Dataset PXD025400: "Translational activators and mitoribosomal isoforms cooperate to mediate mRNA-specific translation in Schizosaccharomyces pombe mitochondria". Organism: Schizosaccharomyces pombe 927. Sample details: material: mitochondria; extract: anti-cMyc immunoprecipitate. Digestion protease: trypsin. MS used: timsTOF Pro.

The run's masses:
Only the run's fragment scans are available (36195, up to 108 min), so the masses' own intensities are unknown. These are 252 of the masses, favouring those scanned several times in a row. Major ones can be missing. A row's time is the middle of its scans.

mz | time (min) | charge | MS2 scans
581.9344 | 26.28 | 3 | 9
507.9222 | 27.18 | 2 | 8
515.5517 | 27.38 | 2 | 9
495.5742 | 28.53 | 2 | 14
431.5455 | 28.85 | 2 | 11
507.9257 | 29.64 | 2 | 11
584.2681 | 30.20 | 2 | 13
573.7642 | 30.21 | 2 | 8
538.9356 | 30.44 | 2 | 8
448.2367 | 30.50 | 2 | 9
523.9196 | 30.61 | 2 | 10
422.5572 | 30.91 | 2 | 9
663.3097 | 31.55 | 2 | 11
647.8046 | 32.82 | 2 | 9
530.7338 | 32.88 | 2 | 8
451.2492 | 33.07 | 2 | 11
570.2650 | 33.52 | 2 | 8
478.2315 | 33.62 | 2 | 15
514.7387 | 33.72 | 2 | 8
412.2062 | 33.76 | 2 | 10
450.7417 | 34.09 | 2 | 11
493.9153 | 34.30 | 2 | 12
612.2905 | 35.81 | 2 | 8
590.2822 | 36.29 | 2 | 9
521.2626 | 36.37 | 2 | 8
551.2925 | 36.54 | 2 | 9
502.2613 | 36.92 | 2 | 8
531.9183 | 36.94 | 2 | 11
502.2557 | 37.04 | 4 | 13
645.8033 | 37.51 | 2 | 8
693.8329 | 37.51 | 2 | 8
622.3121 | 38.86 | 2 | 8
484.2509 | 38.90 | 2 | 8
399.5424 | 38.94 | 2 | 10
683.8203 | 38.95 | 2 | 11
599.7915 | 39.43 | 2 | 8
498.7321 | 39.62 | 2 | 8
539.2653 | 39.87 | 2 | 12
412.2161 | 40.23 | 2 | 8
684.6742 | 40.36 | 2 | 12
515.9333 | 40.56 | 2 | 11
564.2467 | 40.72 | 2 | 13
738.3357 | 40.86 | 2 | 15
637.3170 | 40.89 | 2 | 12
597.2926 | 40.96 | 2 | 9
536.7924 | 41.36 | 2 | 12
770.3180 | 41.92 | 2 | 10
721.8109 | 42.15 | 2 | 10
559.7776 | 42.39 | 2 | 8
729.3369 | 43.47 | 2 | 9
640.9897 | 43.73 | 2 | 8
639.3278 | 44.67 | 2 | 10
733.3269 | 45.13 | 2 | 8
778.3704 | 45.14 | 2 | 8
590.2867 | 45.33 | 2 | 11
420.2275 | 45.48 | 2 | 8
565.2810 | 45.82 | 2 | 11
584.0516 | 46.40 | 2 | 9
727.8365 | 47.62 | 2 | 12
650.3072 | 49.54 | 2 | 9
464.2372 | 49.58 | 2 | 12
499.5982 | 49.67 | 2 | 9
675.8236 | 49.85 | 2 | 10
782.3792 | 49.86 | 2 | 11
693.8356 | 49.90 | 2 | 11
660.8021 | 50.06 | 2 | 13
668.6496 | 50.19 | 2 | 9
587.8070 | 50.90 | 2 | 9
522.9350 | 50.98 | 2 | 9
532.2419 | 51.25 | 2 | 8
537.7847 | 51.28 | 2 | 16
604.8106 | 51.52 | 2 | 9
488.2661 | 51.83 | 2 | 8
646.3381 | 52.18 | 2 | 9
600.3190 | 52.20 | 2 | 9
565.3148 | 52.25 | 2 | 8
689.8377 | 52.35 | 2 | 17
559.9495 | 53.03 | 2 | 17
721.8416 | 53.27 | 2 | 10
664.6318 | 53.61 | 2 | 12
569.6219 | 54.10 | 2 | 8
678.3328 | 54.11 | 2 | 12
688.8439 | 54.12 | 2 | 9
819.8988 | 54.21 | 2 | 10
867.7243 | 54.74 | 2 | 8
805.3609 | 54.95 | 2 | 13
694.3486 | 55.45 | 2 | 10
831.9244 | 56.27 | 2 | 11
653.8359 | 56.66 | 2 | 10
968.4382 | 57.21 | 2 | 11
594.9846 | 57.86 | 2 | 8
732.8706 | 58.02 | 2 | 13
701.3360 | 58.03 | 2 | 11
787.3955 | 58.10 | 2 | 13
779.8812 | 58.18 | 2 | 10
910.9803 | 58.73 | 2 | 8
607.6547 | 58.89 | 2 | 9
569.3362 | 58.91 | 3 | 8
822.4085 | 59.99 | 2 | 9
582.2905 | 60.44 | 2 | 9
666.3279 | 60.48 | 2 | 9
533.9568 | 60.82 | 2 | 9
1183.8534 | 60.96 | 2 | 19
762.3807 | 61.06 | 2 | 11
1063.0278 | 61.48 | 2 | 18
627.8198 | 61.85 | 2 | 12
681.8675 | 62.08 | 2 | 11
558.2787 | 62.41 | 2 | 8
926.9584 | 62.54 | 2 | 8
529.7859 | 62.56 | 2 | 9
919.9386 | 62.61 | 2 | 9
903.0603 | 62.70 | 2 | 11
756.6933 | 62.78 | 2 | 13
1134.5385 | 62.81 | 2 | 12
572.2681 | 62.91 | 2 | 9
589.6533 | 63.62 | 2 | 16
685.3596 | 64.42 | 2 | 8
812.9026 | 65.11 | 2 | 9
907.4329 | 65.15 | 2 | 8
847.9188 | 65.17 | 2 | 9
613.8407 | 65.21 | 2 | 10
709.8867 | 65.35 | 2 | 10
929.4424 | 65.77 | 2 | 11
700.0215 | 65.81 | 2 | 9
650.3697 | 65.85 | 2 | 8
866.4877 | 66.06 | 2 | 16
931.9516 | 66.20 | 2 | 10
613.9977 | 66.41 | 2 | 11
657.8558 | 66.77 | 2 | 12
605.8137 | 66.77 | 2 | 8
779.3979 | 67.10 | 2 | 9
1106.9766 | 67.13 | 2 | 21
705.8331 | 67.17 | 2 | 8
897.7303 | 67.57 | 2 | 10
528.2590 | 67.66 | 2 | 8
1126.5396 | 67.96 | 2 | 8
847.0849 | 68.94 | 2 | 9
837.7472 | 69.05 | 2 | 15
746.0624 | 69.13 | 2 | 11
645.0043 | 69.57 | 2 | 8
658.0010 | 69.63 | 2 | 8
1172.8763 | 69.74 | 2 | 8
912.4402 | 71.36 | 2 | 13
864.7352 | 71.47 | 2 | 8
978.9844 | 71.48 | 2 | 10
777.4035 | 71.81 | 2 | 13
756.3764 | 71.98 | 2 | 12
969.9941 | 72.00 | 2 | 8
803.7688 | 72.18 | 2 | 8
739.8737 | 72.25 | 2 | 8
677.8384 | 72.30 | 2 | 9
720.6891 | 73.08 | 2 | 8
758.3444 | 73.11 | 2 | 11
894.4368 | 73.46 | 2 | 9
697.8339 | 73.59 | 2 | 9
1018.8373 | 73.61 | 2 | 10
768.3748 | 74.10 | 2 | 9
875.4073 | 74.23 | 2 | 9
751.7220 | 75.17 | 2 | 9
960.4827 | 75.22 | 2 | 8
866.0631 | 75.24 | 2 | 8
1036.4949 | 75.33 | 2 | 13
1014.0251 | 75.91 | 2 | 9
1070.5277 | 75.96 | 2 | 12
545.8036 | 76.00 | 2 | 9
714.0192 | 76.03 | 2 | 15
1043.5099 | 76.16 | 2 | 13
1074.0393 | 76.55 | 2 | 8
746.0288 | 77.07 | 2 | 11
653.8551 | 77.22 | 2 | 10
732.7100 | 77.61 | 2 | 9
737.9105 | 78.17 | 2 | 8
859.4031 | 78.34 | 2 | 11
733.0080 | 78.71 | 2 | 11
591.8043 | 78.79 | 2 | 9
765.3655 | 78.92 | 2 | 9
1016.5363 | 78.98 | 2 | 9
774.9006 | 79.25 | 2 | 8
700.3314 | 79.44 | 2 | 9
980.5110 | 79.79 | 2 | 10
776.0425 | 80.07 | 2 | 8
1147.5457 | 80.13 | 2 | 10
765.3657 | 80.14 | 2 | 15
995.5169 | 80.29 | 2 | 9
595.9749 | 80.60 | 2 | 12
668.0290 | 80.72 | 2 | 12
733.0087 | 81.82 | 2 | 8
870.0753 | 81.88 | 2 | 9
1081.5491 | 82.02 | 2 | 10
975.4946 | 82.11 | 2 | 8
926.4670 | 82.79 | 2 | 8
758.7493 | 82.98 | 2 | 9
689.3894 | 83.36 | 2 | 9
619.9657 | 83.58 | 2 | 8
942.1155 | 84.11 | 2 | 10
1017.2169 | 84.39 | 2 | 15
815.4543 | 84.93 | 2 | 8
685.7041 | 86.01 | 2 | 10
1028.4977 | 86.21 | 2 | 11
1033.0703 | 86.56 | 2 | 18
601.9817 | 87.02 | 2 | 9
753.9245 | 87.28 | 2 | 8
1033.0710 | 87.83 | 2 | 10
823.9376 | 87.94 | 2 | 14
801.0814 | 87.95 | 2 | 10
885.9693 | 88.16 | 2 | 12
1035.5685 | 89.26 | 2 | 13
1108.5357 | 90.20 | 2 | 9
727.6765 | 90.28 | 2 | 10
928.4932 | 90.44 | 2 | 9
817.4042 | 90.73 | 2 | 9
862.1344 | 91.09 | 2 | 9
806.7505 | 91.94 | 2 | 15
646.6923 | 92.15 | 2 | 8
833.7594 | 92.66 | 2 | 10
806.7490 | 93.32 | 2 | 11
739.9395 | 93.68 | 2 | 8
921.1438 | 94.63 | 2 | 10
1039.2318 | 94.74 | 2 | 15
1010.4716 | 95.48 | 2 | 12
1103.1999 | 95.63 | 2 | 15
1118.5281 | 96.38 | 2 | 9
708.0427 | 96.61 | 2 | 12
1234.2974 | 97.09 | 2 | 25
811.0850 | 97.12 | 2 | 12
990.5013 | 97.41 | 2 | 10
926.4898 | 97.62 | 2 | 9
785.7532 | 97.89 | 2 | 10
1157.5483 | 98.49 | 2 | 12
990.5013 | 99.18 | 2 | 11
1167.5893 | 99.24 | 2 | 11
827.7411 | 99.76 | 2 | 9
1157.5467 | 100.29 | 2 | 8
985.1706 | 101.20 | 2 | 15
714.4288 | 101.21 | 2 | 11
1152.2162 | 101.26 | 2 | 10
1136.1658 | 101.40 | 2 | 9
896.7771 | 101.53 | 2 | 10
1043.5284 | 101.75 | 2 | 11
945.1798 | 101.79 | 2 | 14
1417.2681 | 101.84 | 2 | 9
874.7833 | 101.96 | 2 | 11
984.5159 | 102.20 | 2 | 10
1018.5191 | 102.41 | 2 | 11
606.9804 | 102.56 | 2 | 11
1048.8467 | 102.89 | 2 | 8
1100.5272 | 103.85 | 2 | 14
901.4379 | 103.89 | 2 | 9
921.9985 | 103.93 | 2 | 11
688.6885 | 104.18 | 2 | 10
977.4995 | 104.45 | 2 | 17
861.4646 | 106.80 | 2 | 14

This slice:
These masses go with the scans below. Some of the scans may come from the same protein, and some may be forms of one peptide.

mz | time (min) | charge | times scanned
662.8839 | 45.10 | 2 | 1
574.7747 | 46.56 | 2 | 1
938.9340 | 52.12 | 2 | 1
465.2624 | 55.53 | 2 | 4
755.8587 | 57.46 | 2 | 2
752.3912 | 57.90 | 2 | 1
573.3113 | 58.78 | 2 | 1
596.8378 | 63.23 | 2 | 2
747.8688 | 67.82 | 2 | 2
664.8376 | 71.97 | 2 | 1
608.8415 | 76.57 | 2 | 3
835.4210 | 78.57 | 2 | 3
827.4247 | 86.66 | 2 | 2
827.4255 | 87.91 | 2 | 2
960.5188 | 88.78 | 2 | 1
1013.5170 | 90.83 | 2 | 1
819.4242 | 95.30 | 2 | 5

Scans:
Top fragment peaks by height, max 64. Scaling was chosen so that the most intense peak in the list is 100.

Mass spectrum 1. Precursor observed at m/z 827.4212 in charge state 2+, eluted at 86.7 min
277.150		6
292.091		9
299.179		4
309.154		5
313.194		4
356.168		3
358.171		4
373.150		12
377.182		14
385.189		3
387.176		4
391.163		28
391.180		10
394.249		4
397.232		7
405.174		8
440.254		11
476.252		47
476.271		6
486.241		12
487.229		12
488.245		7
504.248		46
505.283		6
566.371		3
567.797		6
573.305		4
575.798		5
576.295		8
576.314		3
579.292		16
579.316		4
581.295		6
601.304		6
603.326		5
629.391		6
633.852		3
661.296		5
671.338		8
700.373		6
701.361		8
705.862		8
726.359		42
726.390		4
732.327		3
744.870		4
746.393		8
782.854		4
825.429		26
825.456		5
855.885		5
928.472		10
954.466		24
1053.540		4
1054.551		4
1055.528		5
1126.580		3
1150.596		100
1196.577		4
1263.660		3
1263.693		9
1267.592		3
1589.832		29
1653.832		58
Assigned peaks: 579.292 = y_5+, 726.359 = y_6+ +F, 825.429 = y_7+ +V, 954.466 = y_8+ +E, 1053.540 = y_9+ +V, 1150.596 = y_10+ +P, 575.798 = y_10++, 1263.693 = y_11+ +L, 705.862 = y_12++ +M(+15.99), 391.163 = b_4+, 504.248 = b_5+ +L, 601.304 = b_6+ +P, 700.373 = b_7+ +V, 928.472 = b_9+ +EV, 373.150 = b_4-H2O+, 440.254 = b_5-CH4SO+, 486.241 = b_5-H2O+, 476.252 = a_5+, 573.305 = a_6+, 1653.832 = precursor+, 1054.551 = y_9+ 13C
ID: VGSM(+15.99)LPVEVFSMSVR
Probability: 99%
Protein: NADPH-dependent 1-acyldihydroxyacetone phosphate reductase (ayr1, Q09851)

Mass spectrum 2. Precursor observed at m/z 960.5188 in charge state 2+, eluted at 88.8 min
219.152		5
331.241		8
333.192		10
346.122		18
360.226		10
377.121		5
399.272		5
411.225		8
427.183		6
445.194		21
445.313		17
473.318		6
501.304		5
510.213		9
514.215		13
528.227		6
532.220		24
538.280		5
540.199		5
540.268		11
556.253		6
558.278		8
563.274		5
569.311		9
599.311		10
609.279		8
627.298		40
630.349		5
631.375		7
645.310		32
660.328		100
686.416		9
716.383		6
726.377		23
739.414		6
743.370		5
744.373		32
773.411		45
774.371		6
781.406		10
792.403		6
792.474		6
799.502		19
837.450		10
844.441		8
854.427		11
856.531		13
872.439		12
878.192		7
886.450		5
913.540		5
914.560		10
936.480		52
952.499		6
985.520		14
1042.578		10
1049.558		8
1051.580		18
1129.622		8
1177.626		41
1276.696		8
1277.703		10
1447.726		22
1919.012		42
Assigned peaks: 331.241 = y_3+ +ALK, 686.416 = y_7+, 799.502 = y_8+ +I, 856.531 = y_9+ +G, 913.540 = y_10+ +G, 1042.578 = y_11+ +E, 1129.622 = y_12+ +S, 1447.726 = y_15+ +TGC(+57.02), 837.450 = y_17++ +LI, 360.226 = b_3+ +FVL, 473.318 = b_4+ +I, 631.375 = b_6+ +TG, 773.411 = b_7-H2O+, 219.152 = a_2+
ID: FVLITGC(+57.02)SEGGIGNALALK
Probability: 99%
Protein: NADPH-dependent 1-acyldihydroxyacetone phosphate reductase (ayr1, Q09851)

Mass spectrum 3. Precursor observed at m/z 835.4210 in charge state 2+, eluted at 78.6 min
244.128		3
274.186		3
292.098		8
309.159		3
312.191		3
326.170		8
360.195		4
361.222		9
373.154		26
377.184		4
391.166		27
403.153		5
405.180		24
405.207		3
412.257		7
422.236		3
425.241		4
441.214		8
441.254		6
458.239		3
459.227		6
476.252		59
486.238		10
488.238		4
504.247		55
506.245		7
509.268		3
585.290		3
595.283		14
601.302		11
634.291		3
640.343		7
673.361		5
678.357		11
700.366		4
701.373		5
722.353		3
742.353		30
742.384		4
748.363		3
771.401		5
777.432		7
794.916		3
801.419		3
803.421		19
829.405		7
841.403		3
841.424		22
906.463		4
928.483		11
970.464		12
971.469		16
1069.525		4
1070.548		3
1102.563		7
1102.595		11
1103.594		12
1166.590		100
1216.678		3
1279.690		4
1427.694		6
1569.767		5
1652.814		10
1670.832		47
Relative to scan 1, this peptide measures about 16.00 Da heavier. Recurring here: that scan's b_4+, b_5+, b_6+, b_7+ and b_9+. Shifted by that mass: that scan's y_5+ to 595.283, y_6+ to 742.353, y_7+ to 841.424, y_8+ to 970.464, y_9+ to 1069.525.
Assigned peaks: 274.186 = y_2+ +VR, 361.222 = y_3+ +S, 595.283 = y_5+ +SM(+15.99), 742.353 = y_6+ +F, 841.424 = y_7+ +V, 970.464 = y_8+ +E, 1069.525 = y_9+ +V, 1166.590 = y_10+ +P, 1279.690 = y_11+ +L, 640.343 = y_11++, 244.128 = b_3+ +VGS, 391.166 = b_4+ +M(+15.99), 504.247 = b_5+ +L, 601.302 = b_6+ +P, 700.366 = b_7+ +V, 829.405 = b_8+ +E, 928.483 = b_9+ +V, 678.357 = y_6-CH4SO+, 906.463 = y_8-CH4SO+, 748.363 = y_13-H2O++, 373.154 = b_4-H2O+, 486.238 = b_5-H2O+, 476.252 = a_5+, 801.419 = a_8+, 803.421 = precursor-CH4SO++, 292.098 = int GSM(+15.99), 326.170 = int PVE, 405.180 = int GSM(+15.99)L, 425.241 = int PVEV
ID: VGSM(+15.99)LPVEVFSM(+15.99)SVR
Probability: 99%
Protein: NADPH-dependent 1-acyldihydroxyacetone phosphate reductase (ayr1, Q09851)

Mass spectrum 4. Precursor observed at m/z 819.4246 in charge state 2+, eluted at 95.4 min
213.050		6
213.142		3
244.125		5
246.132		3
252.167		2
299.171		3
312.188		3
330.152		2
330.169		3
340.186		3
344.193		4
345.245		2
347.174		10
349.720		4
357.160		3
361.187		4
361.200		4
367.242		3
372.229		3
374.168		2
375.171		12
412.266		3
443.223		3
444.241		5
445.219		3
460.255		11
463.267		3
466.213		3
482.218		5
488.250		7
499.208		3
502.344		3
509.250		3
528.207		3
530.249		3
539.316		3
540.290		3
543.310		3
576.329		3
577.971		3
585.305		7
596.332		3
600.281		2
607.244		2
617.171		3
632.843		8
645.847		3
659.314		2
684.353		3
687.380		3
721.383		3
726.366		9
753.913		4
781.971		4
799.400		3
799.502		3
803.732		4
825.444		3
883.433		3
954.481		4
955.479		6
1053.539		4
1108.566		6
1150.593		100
Compared with scan 1, the neutral mass is about 15.99 Da lighter. The peaks in common include scan 1's y_6+, y_7+, y_8+, y_9+ and y_10+. Shifted by that mass: that scan's b_4+ to 375.171, b_5+ to 488.250, b_6+ to 585.305.
Assigned peaks: 726.366 = y_6+, 825.444 = y_7+ +V, 954.481 = y_8+ +E, 1053.539 = y_9+ +V, 1150.593 = y_10+ +P, 244.125 = b_3+ +VGS, 375.171 = b_4+ +M, 488.250 = b_5+ +L, 585.305 = b_6+ +P, 344.193 = y_3-NH3+, 357.160 = b_4-H2O+, 347.174 = a_4+
ID: VGSMLPVEVFSMSVR
Probability: 99%
Protein: NADPH-dependent 1-acyldihydroxyacetone phosphate reductase (ayr1, Q09851)

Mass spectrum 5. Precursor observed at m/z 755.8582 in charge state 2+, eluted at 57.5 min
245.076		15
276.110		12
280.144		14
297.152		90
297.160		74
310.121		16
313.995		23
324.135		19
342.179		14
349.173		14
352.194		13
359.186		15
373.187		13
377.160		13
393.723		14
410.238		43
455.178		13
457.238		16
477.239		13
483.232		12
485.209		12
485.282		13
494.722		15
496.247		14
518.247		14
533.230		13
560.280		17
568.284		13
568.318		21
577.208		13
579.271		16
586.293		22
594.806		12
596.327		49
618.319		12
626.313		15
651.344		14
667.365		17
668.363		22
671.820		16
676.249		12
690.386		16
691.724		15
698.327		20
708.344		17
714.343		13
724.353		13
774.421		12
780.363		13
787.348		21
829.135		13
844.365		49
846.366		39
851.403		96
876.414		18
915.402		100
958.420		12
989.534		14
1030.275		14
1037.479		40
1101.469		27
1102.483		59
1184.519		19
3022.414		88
Assigned peaks: 477.239 = y_5+, 787.348 = y_7+ +YM(+15.99), 844.365 = y_8+ +G, 915.402 = y_9+ +A, 1101.469 = y_10+ +W, 671.820 = y_12++ +QI, 297.152 = b_3+ +PAQ, 410.238 = b_4+ +I, 596.327 = b_5+ +W, 667.365 = b_6+ +A, 373.187 = y_4-NH3+, 560.280 = y_6-CH4SO+, 780.363 = y_8-CH4SO+, 851.403 = y_9-CH4SO+, 1037.479 = y_10-CH4SO+, 698.327 = y_13-H2O++
ID: PAQIWAGYM(+15.99)SSAGR
Probability: 99%
Protein: NADPH-dependent 1-acyldihydroxyacetone phosphate reductase (ayr1, Q09851)

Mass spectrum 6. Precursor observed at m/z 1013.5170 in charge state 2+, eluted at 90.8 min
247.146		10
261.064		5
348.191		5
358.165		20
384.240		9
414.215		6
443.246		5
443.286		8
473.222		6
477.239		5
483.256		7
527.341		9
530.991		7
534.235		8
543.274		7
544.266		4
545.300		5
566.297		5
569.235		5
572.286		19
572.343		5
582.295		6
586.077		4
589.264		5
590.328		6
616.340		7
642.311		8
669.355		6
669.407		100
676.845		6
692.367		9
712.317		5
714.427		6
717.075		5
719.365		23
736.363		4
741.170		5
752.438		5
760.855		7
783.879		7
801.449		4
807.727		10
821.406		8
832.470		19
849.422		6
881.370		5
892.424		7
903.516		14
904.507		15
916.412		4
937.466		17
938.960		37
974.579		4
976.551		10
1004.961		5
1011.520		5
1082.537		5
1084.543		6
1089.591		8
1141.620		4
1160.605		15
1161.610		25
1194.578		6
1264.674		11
Assigned peaks: 572.343 = y_5+, 669.407 = y_6+ +P, 832.470 = y_7+ +Y, 903.516 = y_8+ +A, 1160.605 = y_11+ +ADA, 247.146 = b_2+ +FV, 348.191 = b_3+ +T, 590.328 = b_5+ +IE, 719.365 = b_6+ +E, 937.466 = b_8+ +FA, 1194.578 = b_11+ +DAA, 572.286 = y_11-NH3++
ID: FVTIEEFADAAYPQLVGR
Probability: 99%
Protein: NADPH-dependent 1-acyldihydroxyacetone phosphate reductase (ayr1, Q09851)

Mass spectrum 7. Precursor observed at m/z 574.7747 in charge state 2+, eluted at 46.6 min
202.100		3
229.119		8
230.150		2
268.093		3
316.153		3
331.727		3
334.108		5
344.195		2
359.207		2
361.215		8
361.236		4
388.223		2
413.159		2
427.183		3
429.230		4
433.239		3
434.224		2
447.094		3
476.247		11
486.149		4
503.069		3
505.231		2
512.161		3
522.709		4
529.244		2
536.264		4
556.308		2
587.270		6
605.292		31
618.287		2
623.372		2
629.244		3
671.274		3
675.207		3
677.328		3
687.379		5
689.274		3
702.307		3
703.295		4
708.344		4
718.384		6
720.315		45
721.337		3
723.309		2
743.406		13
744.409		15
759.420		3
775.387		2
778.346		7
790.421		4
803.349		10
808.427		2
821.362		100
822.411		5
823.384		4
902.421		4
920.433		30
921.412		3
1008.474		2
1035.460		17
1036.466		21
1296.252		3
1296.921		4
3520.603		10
Assigned peaks: 361.215 = y_3+ +SVR, 476.247 = y_4+ +D, 605.292 = y_5+ +E, 720.315 = y_6+ +D, 821.362 = y_7+ +T, 920.433 = y_8+ +V, 1035.460 = y_9+ +D, 229.119 = b_2+ +LD, 429.230 = b_4+ +VT, 344.195 = y_3-NH3+, 587.270 = y_5-H2O+, 702.307 = y_6-H2O+, 703.295 = y_6-NH3+, 803.349 = y_7-H2O+, 902.421 = y_8-H2O+, 316.153 = int DVT, 1036.466 = y_9+ 13C
ID: LDVTDEDSVR
Probability: 99%
Protein: NADPH-dependent 1-acyldihydroxyacetone phosphate reductase (ayr1, Q09851)

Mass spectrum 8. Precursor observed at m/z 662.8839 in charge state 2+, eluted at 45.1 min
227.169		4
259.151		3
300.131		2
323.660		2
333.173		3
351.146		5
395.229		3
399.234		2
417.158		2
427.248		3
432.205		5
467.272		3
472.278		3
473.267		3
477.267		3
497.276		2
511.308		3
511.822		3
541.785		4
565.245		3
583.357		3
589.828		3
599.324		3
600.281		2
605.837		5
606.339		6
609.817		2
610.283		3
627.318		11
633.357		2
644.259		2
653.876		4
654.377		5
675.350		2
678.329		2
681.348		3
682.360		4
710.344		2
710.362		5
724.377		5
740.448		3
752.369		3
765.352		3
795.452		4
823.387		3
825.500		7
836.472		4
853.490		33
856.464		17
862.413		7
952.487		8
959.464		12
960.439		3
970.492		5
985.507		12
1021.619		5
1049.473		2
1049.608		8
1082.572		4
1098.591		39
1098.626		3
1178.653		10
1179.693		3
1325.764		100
Assigned peaks: 472.278 = y_4+, 856.464 = y_7+ +NRN, 985.507 = y_8+ +E, 1098.591 = y_9+ +L, 606.339 = y_10++ +I, 853.490 = b_7+, 427.248 = b_7++, 1049.608 = b_9+ +PV, 1178.653 = b_10+ +E, 589.828 = b_10++, 825.500 = a_7+, 1021.619 = a_9+, 653.876 = precursor-H2O++, 467.272 = int RNPV, 654.377 = precursor-H2O++ 13C
ID: LILENRNPVEK
Probability: 99%
Protein: NADPH-dependent 1-acyldihydroxyacetone phosphate reductase (ayr1, Q09851)
Looks chimeric with: SNYPPSLC(+57.02)TER, 2+, precursor 662.30. Ions: 678.329 = y_5+, 765.352 = y_6+, 862.413 = y_7+, 959.464 = y_8+

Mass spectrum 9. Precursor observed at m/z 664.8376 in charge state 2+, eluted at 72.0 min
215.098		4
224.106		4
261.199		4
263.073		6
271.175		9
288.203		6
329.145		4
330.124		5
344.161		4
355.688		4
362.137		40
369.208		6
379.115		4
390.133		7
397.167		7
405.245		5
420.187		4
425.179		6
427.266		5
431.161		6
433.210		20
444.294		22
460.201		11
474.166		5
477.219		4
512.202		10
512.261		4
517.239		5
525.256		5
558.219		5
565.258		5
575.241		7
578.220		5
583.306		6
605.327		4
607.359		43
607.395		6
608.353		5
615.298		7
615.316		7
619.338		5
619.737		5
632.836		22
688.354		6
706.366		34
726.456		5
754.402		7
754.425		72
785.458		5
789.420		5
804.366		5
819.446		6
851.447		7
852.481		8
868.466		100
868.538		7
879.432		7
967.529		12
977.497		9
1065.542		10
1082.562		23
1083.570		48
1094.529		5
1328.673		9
Assigned peaks: 288.203 = y_2+ +IR, 444.294 = y_4+ +GV, 607.359 = y_5+ +Y, 754.425 = y_6+ +F, 868.466 = y_7+ +N, 967.529 = y_8+ +V, 1082.562 = y_9+ +D, 615.298 = y_10++ +M(+15.99), 362.137 = b_3+ +VM(+15.99)D, 575.241 = b_5+ +VN, 271.175 = y_2-NH3+, 427.266 = y_4-NH3+, 369.208 = y_6-NH3++, 851.447 = y_7-NH3+, 1065.542 = y_9-NH3+, 583.306 = y_10-CH4SO++, 558.219 = b_5-NH3+, 632.836 = precursor-CH4SO++, 1328.673 = precursor+, 329.145 = int DVN, 425.179 = int NFY
ID: VM(+15.99)DVNFYGVIR
Probability: 99%
Protein: NADPH-dependent 1-acyldihydroxyacetone phosphate reductase (ayr1, Q09851)

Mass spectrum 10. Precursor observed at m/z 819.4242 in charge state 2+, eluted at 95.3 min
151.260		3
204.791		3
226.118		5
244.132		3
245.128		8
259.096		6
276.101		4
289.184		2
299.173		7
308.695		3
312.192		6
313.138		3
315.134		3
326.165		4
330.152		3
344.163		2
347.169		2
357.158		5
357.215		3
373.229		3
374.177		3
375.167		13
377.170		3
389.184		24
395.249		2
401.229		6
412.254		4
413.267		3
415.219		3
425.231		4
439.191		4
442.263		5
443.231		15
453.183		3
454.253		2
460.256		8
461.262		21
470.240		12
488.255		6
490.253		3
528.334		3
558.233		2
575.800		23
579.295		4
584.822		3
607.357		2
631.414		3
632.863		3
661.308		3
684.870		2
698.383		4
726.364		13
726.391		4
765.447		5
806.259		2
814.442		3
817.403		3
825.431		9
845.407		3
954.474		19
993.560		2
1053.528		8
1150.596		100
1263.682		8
The same precursor as scan 4 and at about the same time. The peaks in common include that scan's b_3+, b_4+, b_5+, y_6+, y_7+, y_8+ and y_10+.
Assigned peaks: 579.295 = y_5+, 726.364 = y_6+ +F, 825.431 = y_7+ +V, 954.474 = y_8+ +E, 1150.596 = y_10+ +PV, 575.800 = y_10++, 1263.682 = y_11+ +L, 244.132 = b_3+ +VGS, 375.167 = b_4+ +M, 488.255 = b_5+ +L, 226.118 = b_3-H2O+, 357.158 = b_4-H2O+, 470.240 = b_5-H2O+, 276.101 = int GSM, 389.184 = int GSML, 453.183 = int FSMS
ID: VGSMLPVEVFSMSVR
Probability: 99%
Protein: NADPH-dependent 1-acyldihydroxyacetone phosphate reductase (ayr1, Q09851)

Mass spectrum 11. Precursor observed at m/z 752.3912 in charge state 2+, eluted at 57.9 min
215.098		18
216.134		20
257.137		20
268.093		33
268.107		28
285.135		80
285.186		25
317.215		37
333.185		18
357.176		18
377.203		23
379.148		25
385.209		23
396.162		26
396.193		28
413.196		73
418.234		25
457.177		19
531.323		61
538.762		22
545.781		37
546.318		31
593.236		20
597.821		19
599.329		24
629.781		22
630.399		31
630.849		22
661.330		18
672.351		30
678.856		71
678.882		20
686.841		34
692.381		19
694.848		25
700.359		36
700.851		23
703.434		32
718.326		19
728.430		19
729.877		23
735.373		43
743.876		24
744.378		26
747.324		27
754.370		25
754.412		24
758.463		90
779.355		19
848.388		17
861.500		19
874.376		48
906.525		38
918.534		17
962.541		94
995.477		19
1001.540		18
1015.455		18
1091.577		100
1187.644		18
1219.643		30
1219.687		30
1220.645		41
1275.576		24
Assigned peaks: 418.234 = y_4+, 531.323 = y_5+ +L, 630.399 = y_6+ +V, 758.463 = y_7+ +Q, 962.541 = y_9+ +GF, 1091.577 = y_10+ +E, 1219.643 = y_11+ +Q, 678.856 = y_12++ +H, 285.135 = b_2+ +FH, 413.196 = b_3+ +Q, 874.376 = b_7+, 396.162 = b_3-NH3+, 257.137 = a_2+, 743.876 = precursor-NH3++, 744.378 = precursor-NH3++ 13C, 1220.645 = y_11+ 13C
ID: FHQEGFQVLATAR
Probability: 99%
Protein: NADPH-dependent 1-acyldihydroxyacetone phosphate reductase (ayr1, Q09851)

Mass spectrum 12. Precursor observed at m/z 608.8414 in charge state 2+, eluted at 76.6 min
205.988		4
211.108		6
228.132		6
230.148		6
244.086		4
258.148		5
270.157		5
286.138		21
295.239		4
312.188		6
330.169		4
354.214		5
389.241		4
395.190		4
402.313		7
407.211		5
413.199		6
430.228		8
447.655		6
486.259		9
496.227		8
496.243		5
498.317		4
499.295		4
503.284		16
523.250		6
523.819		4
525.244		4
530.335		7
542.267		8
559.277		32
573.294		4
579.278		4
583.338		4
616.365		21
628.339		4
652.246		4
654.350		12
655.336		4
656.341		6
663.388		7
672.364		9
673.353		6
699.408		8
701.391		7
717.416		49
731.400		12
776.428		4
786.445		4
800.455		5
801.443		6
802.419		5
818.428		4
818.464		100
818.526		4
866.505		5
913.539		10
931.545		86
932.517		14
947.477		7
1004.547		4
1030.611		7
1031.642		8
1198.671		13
Assigned peaks: 389.241 = y_3+ +ELK, 503.284 = y_4+ +N, 616.365 = y_5+ +L, 717.416 = y_6+ +T, 818.464 = y_7+ +T, 931.545 = y_8+ +L, 1030.611 = y_9+ +V, 286.138 = b_3+ +DAV, 486.259 = y_4-NH3+, 699.408 = y_6-H2O+, 800.455 = y_7-H2O+, 801.443 = y_7-NH3+, 913.539 = y_8-H2O+, 258.148 = a_3+, 430.228 = int TTLN
ID: DAVLTTLNELK
Probability: 99%
Protein: Uncharacterized protein C12G12.07c (SPAC12G12.07c, Q09871)

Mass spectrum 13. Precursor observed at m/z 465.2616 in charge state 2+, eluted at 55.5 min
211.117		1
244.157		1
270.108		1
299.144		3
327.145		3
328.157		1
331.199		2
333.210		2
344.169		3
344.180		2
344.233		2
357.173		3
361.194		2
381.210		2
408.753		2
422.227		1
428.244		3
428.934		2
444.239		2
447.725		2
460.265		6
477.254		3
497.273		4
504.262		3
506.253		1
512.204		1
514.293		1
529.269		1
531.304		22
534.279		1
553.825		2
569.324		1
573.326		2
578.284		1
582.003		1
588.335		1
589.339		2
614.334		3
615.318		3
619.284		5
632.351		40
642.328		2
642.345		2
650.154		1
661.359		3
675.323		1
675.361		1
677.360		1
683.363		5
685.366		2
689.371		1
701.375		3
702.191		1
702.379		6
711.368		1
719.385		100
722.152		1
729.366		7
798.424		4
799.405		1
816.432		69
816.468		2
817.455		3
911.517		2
Assigned peaks: 361.194 = y_2+ +WR, 460.265 = y_3+ +V, 531.304 = y_4+ +A, 632.351 = y_5+ +T, 719.385 = y_6+ +S, 816.432 = y_7+ +P, 569.324 = b_6+, 344.169 = y_2-NH3+, 614.334 = y_5-H2O+, 615.318 = y_5-NH3+, 701.375 = y_6-H2O+, 798.424 = y_7-H2O+, 799.405 = y_7-NH3+, 381.210 = b_4-H2O+, 357.173 = int PSTA
ID: LPSTAVWR
Probability: 99%
Protein: NADPH-dependent 1-acyldihydroxyacetone phosphate reductase (ayr1, Q09851)

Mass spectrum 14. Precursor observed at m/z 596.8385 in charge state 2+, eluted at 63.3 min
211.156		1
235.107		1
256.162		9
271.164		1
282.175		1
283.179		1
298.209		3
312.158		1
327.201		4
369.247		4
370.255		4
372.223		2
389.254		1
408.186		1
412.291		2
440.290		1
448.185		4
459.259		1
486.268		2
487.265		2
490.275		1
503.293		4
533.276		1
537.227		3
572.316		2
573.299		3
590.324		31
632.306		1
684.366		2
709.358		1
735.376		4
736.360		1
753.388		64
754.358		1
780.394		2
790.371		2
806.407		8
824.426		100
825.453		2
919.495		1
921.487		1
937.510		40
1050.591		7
Assigned peaks: 389.254 = y_3+ +TLR, 503.293 = y_4+ +N, 590.324 = y_5+ +S, 753.388 = y_6+ +Y, 824.426 = y_7+ +A, 937.510 = y_8+ +L, 1050.591 = y_9+ +L, 256.162 = b_3+ +AAL, 369.247 = b_4+ +L, 440.290 = b_5+ +A, 372.223 = y_3-NH3+, 486.268 = y_4-NH3+, 572.316 = y_5-H2O+, 573.299 = y_5-NH3+, 735.376 = y_6-H2O+, 736.360 = y_6-NH3+, 806.407 = y_7-H2O+, 919.495 = y_8-H2O+, 412.291 = a_5+, 235.107 = int AY
ID: AALLAYSNTLR
Probability: 99%
Protein: NADPH-dependent 1-acyldihydroxyacetone phosphate reductase (ayr1, Q09851)

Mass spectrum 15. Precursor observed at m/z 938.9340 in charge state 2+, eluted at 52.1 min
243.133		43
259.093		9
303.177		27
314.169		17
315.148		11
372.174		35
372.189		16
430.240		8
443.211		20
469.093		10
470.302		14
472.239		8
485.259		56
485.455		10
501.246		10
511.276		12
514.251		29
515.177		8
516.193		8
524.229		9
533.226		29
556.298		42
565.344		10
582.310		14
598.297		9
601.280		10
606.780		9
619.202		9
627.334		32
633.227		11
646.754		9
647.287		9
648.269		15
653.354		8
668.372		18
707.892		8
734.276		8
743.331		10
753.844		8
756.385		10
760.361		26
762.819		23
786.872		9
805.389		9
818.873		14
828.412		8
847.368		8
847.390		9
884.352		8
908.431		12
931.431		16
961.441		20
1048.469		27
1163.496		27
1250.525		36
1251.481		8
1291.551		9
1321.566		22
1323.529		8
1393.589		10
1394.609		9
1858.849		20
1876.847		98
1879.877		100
Assigned peaks: 303.177 = y_2+ +QR, 533.226 = y_4+ +DD, 760.361 = y_6+ +LN, 847.390 = y_7+ +S, 961.441 = y_8+ +N, 1048.469 = y_9+ +S, 1163.496 = y_10+ +D, 1250.525 = y_11+ +S, 1321.566 = y_12+ +A, 243.133 = b_2+ +LE, 372.174 = b_3+ +E, 485.259 = b_4+ +I, 556.298 = b_5+ +A, 627.334 = b_6+ +A, 743.331 = y_6-NH3+, 1876.847 = precursor+, 314.169 = int EIA, 443.211 = int EEIA
ID: LEEIAASDSNSLNDDQR
Probability: 99%
Protein: Uncharacterized protein C12G12.07c (SPAC12G12.07c, Q09871)

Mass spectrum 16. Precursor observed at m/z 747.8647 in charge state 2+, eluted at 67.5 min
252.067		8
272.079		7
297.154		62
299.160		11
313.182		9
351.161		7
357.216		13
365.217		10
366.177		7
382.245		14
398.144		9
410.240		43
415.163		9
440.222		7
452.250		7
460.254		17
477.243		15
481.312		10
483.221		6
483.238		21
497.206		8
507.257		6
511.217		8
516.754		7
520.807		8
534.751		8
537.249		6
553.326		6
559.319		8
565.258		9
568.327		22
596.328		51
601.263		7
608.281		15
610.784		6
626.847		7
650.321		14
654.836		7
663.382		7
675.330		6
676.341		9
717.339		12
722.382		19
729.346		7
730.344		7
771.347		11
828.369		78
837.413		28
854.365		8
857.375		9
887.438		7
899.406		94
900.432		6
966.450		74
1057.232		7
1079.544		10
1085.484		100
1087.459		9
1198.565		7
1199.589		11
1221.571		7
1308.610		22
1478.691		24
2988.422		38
Relative to scan 5, this peptide measures about 15.99 Da lighter. The peaks in common include that scan's b_3+, b_4+ and y_5+. Shifted by that mass: scan 5's y_7+ to 771.347, y_8+ to 828.369, y_9+ to 899.406, y_10+ to 1085.484.
Assigned peaks: 477.243 = y_5+, 608.281 = y_6+ +M, 771.347 = y_7+ +Y, 828.369 = y_8+ +G, 899.406 = y_9+ +A, 1085.484 = y_10+ +W, 1198.565 = y_11+ +I, 297.154 = b_3+ +PAQ, 410.240 = b_4+ +I, 887.438 = b_8+, 1308.610 = y_12-H2O+, 650.321 = b_6-NH3+, 382.245 = a_4+
ID: PAQIWAGYMSSAGR
Probability: 99%
Protein: NADPH-dependent 1-acyldihydroxyacetone phosphate reductase (ayr1, Q09851)

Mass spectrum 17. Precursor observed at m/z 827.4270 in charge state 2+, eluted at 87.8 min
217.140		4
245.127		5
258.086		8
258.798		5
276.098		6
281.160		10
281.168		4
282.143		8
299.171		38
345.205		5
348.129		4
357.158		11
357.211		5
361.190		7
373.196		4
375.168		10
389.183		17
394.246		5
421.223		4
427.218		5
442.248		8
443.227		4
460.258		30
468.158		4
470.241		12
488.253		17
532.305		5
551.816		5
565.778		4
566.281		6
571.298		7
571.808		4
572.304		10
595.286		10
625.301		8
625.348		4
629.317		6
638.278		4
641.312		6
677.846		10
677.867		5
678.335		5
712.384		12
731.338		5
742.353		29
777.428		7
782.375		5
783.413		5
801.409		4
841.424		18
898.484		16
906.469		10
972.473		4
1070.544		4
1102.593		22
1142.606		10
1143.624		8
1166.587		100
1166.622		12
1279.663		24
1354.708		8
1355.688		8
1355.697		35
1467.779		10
Relative to scan 3, the neutral mass is about 15.99 Da lighter. The peaks in common include that scan's y_5+, y_6+, y_7+, y_10+ and y_11+. Shifted by that mass: scan 3's b_4+ to 375.168, b_5+ to 488.253.
Assigned peaks: 595.286 = y_5+, 742.353 = y_6+ +F, 841.424 = y_7+ +V, 1166.587 = y_10+ +PVE, 1279.663 = y_11+ +L, 375.168 = b_4+, 488.253 = b_5+ +L, 777.428 = y_7-CH4SO+, 906.469 = y_8-CH4SO+, 1102.593 = y_10-CH4SO+, 357.158 = b_4-H2O+, 470.241 = b_5-H2O+, 460.258 = a_5+, 276.098 = int GSM, 389.183 = int GSML, 572.304 = int PVEVF
ID: VGSMLPVEVFSM(+15.99)SVR
Probability: 90%
Protein: NADPH-dependent 1-acyldihydroxyacetone phosphate reductase (ayr1, Q09851)
Looks chimeric with: NAIPDPFSVSTYTLK, 2+, precursor 826.93. Ions: 299.171 = b_3+, 712.384 = y_6+, 898.484 = y_8+, 1142.606 = y_10+, 1467.779 = y_13+

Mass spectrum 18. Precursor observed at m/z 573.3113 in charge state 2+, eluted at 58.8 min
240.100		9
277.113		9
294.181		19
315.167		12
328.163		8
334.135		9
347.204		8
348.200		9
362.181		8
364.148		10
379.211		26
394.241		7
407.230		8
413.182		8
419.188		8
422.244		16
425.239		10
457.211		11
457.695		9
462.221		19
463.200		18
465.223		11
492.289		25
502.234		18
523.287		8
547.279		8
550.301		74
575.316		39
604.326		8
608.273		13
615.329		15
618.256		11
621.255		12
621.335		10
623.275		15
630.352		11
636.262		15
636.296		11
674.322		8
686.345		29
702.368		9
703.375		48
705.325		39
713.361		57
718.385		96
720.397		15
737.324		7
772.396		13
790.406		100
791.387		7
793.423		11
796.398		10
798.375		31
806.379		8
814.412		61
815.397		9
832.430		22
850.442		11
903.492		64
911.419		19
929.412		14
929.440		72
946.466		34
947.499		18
Assigned peaks: 347.204 = y_3+ +ATR, 575.316 = y_5+ +ID, 703.375 = y_6+ +Q, 790.406 = y_7+ +S, 903.492 = y_8+ +L, 686.345 = y_6-NH3+, 772.396 = y_7-H2O+, 425.239 = b_4-H2O+
ID: ELLSQIDATR
Probability: 99%
Protein: Uncharacterized protein C12G12.07c (SPAC12G12.07c, Q09871)
Looks chimeric with: AFDTYGAGAFK, 2+, precursor 574.27. Ions: 294.181 = y_2+, 422.244 = y_4+, 550.301 = y_6+, 713.361 = y_7+, 814.412 = y_8+, 929.440 = y_9+

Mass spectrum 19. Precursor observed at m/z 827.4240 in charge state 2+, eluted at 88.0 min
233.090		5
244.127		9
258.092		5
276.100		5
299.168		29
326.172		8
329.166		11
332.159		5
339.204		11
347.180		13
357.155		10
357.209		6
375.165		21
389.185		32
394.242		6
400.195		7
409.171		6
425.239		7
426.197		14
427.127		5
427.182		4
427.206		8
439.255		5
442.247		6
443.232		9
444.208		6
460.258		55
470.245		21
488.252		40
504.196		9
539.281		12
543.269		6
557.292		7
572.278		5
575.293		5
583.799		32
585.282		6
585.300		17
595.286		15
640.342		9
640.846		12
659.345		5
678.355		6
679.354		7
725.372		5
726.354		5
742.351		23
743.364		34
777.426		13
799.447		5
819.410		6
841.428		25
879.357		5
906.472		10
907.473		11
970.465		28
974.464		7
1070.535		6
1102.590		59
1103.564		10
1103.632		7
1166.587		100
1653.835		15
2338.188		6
Same precursor as scan 17 and at about the same time. Recurring here: that scan's b_4+, b_5+, y_5+, y_6+, y_7+ and y_10+.
Assigned peaks: 595.286 = y_5+, 742.351 = y_6+ +F, 841.428 = y_7+ +V, 970.465 = y_8+ +E, 1166.587 = y_10+ +PV, 583.799 = y_10++, 640.342 = y_11++ +L, 244.127 = b_3+ +VGS, 375.165 = b_4+ +M, 488.252 = b_5+ +L, 585.300 = b_6+ +P, 678.355 = y_6-CH4SO+, 777.426 = y_7-CH4SO+, 906.472 = y_8-CH4SO+, 1102.590 = y_10-CH4SO+, 575.293 = y_10-NH3++, 357.155 = b_4-H2O+, 470.245 = b_5-H2O+, 460.258 = a_5+, 1653.835 = precursor+, 258.092 = int GSM-H2O, 276.100 = int GSM, 326.172 = int PVE, 389.185 = int GSML, 425.239 = int PVEV, 439.255 = int LPVE, 640.846 = y_11++ 13C, 907.473 = y_8-CH4SO+ 13C
ID: VGSMLPVEVFSM(+15.99)SVR
Probability: 99%
Protein: NADPH-dependent 1-acyldihydroxyacetone phosphate reductase (ayr1, Q09851)

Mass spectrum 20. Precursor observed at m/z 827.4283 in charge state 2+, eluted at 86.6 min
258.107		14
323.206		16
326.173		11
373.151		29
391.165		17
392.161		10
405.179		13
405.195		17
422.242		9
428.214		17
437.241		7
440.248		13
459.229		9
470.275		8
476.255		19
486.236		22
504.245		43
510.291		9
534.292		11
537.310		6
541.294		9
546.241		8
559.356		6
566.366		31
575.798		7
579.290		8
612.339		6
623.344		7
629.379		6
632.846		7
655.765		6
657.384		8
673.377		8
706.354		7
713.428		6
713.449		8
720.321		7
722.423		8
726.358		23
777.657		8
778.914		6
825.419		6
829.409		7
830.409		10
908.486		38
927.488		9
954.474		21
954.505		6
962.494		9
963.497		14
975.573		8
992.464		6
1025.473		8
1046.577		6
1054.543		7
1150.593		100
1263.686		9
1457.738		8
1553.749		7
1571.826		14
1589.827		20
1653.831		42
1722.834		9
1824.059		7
Same precursor as scan 1 and at about the same time. Shared peaks include that scan's b_5+, y_5+, y_6+, y_7+, y_8+, y_10+, y_10++ and y_11+.
Assigned peaks: 579.290 = y_5+, 726.358 = y_6+ +F, 825.419 = y_7+ +V, 954.474 = y_8+ +E, 1150.593 = y_10+ +PV, 575.798 = y_10++, 1263.686 = y_11+ +L, 391.165 = b_4+, 504.245 = b_5+ +L, 829.409 = b_8+ +PVE, 623.344 = y_11-H2O++, 373.151 = b_4-H2O+, 440.248 = b_5-CH4SO+, 486.236 = b_5-H2O+, 476.255 = a_5+, 1653.831 = precursor+, 326.173 = int PVE, 405.179 = int GSM(+15.99)L
ID: VGSM(+15.99)LPVEVFSMSVR
Probability: 90%
Protein: NADPH-dependent 1-acyldihydroxyacetone phosphate reductase (ayr1, Q09851)

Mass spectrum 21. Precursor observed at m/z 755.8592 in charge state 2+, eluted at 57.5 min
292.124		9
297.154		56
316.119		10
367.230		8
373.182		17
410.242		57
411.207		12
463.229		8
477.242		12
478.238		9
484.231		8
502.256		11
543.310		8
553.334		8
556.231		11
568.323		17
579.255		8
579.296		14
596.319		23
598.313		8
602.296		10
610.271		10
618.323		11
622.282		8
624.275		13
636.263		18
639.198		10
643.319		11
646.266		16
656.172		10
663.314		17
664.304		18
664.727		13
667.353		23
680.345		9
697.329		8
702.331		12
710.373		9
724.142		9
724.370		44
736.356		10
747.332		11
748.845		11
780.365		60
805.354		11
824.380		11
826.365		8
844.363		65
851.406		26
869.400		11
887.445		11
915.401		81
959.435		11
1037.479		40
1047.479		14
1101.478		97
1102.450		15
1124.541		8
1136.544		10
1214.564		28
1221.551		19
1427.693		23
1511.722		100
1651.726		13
Same precursor as scan 5 and at about the same time. Recurring here: scan 5's b_3+, b_4+, b_5+, b_6+, y_5+, y_8+, y_9+ and y_10+.
Assigned peaks: 477.242 = y_5+, 624.275 = y_6+ +M(+15.99), 844.363 = y_8+ +GY, 915.401 = y_9+ +A, 1101.478 = y_10+ +W, 1214.564 = y_11+ +I, 297.154 = b_3+ +PAQ, 410.242 = b_4+ +I, 596.319 = b_5+ +W, 667.353 = b_6+ +A, 724.370 = b_7+ +G, 887.445 = b_8+ +Y, 373.182 = y_4-NH3+, 780.365 = y_8-CH4SO+, 826.365 = y_8-H2O+, 851.406 = y_9-CH4SO+, 1037.479 = y_10-CH4SO+, 663.314 = y_12-NH3++, 579.296 = b_5-NH3+, 568.323 = a_5+, 747.332 = precursor-NH3++
ID: PAQIWAGYM(+15.99)SSAGR
Probability: 99%
Protein: NADPH-dependent 1-acyldihydroxyacetone phosphate reductase (ayr1, Q09851)

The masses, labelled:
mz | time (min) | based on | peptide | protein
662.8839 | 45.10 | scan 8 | LILENRNPVEK | ayr1
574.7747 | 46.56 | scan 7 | LDVTDEDSVR | ayr1
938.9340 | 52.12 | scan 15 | LEEIAASDSNSLNDDQR | SPAC12G12.07c
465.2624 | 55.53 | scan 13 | LPSTAVWR | ayr1
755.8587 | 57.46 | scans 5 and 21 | PAQIWAGYM(+15.99)SSAGR | ayr1
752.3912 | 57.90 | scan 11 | FHQEGFQVLATAR | ayr1
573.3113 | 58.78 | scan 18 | ELLSQIDATR | SPAC12G12.07c
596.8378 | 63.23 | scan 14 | AALLAYSNTLR | ayr1
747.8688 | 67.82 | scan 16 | PAQIWAGYMSSAGR | ayr1
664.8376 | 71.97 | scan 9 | VM(+15.99)DVNFYGVIR | ayr1
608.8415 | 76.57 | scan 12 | DAVLTTLNELK | SPAC12G12.07c
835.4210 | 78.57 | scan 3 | VGSM(+15.99)LPVEVFSM(+15.99)SVR | ayr1
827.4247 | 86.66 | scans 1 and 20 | VGSM(+15.99)LPVEVFSMSVR | ayr1
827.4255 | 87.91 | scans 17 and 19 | VGSMLPVEVFSM(+15.99)SVR | ayr1
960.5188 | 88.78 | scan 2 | FVLITGC(+57.02)SEGGIGNALALK | ayr1
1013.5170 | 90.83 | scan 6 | FVTIEEFADAAYPQLVGR | ayr1
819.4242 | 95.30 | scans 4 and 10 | VGSMLPVEVFSMSVR | ayr1

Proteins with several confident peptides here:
- Scans 1, 2, 3, 4, 5, 6, 7, 8, 9, 10, 11, 13, 14, 16, 17, 19, 20 and 21: 10 peptides of NADPH-dependent 1-acyldihydroxyacetone phosphate reductase (ayr1, Q09851). These scans cover residues 6-37, 55-64, 104-114, 153-163, 210-238, 251-279 and 284-291 of its 296 residues.
- Scans 12, 15 and 18: 3 peptides of Uncharacterized protein C12G12.07c (SPAC12G12.07c, Q09871). These scans cover residues 47-63 and 70-90 of its 412 residues.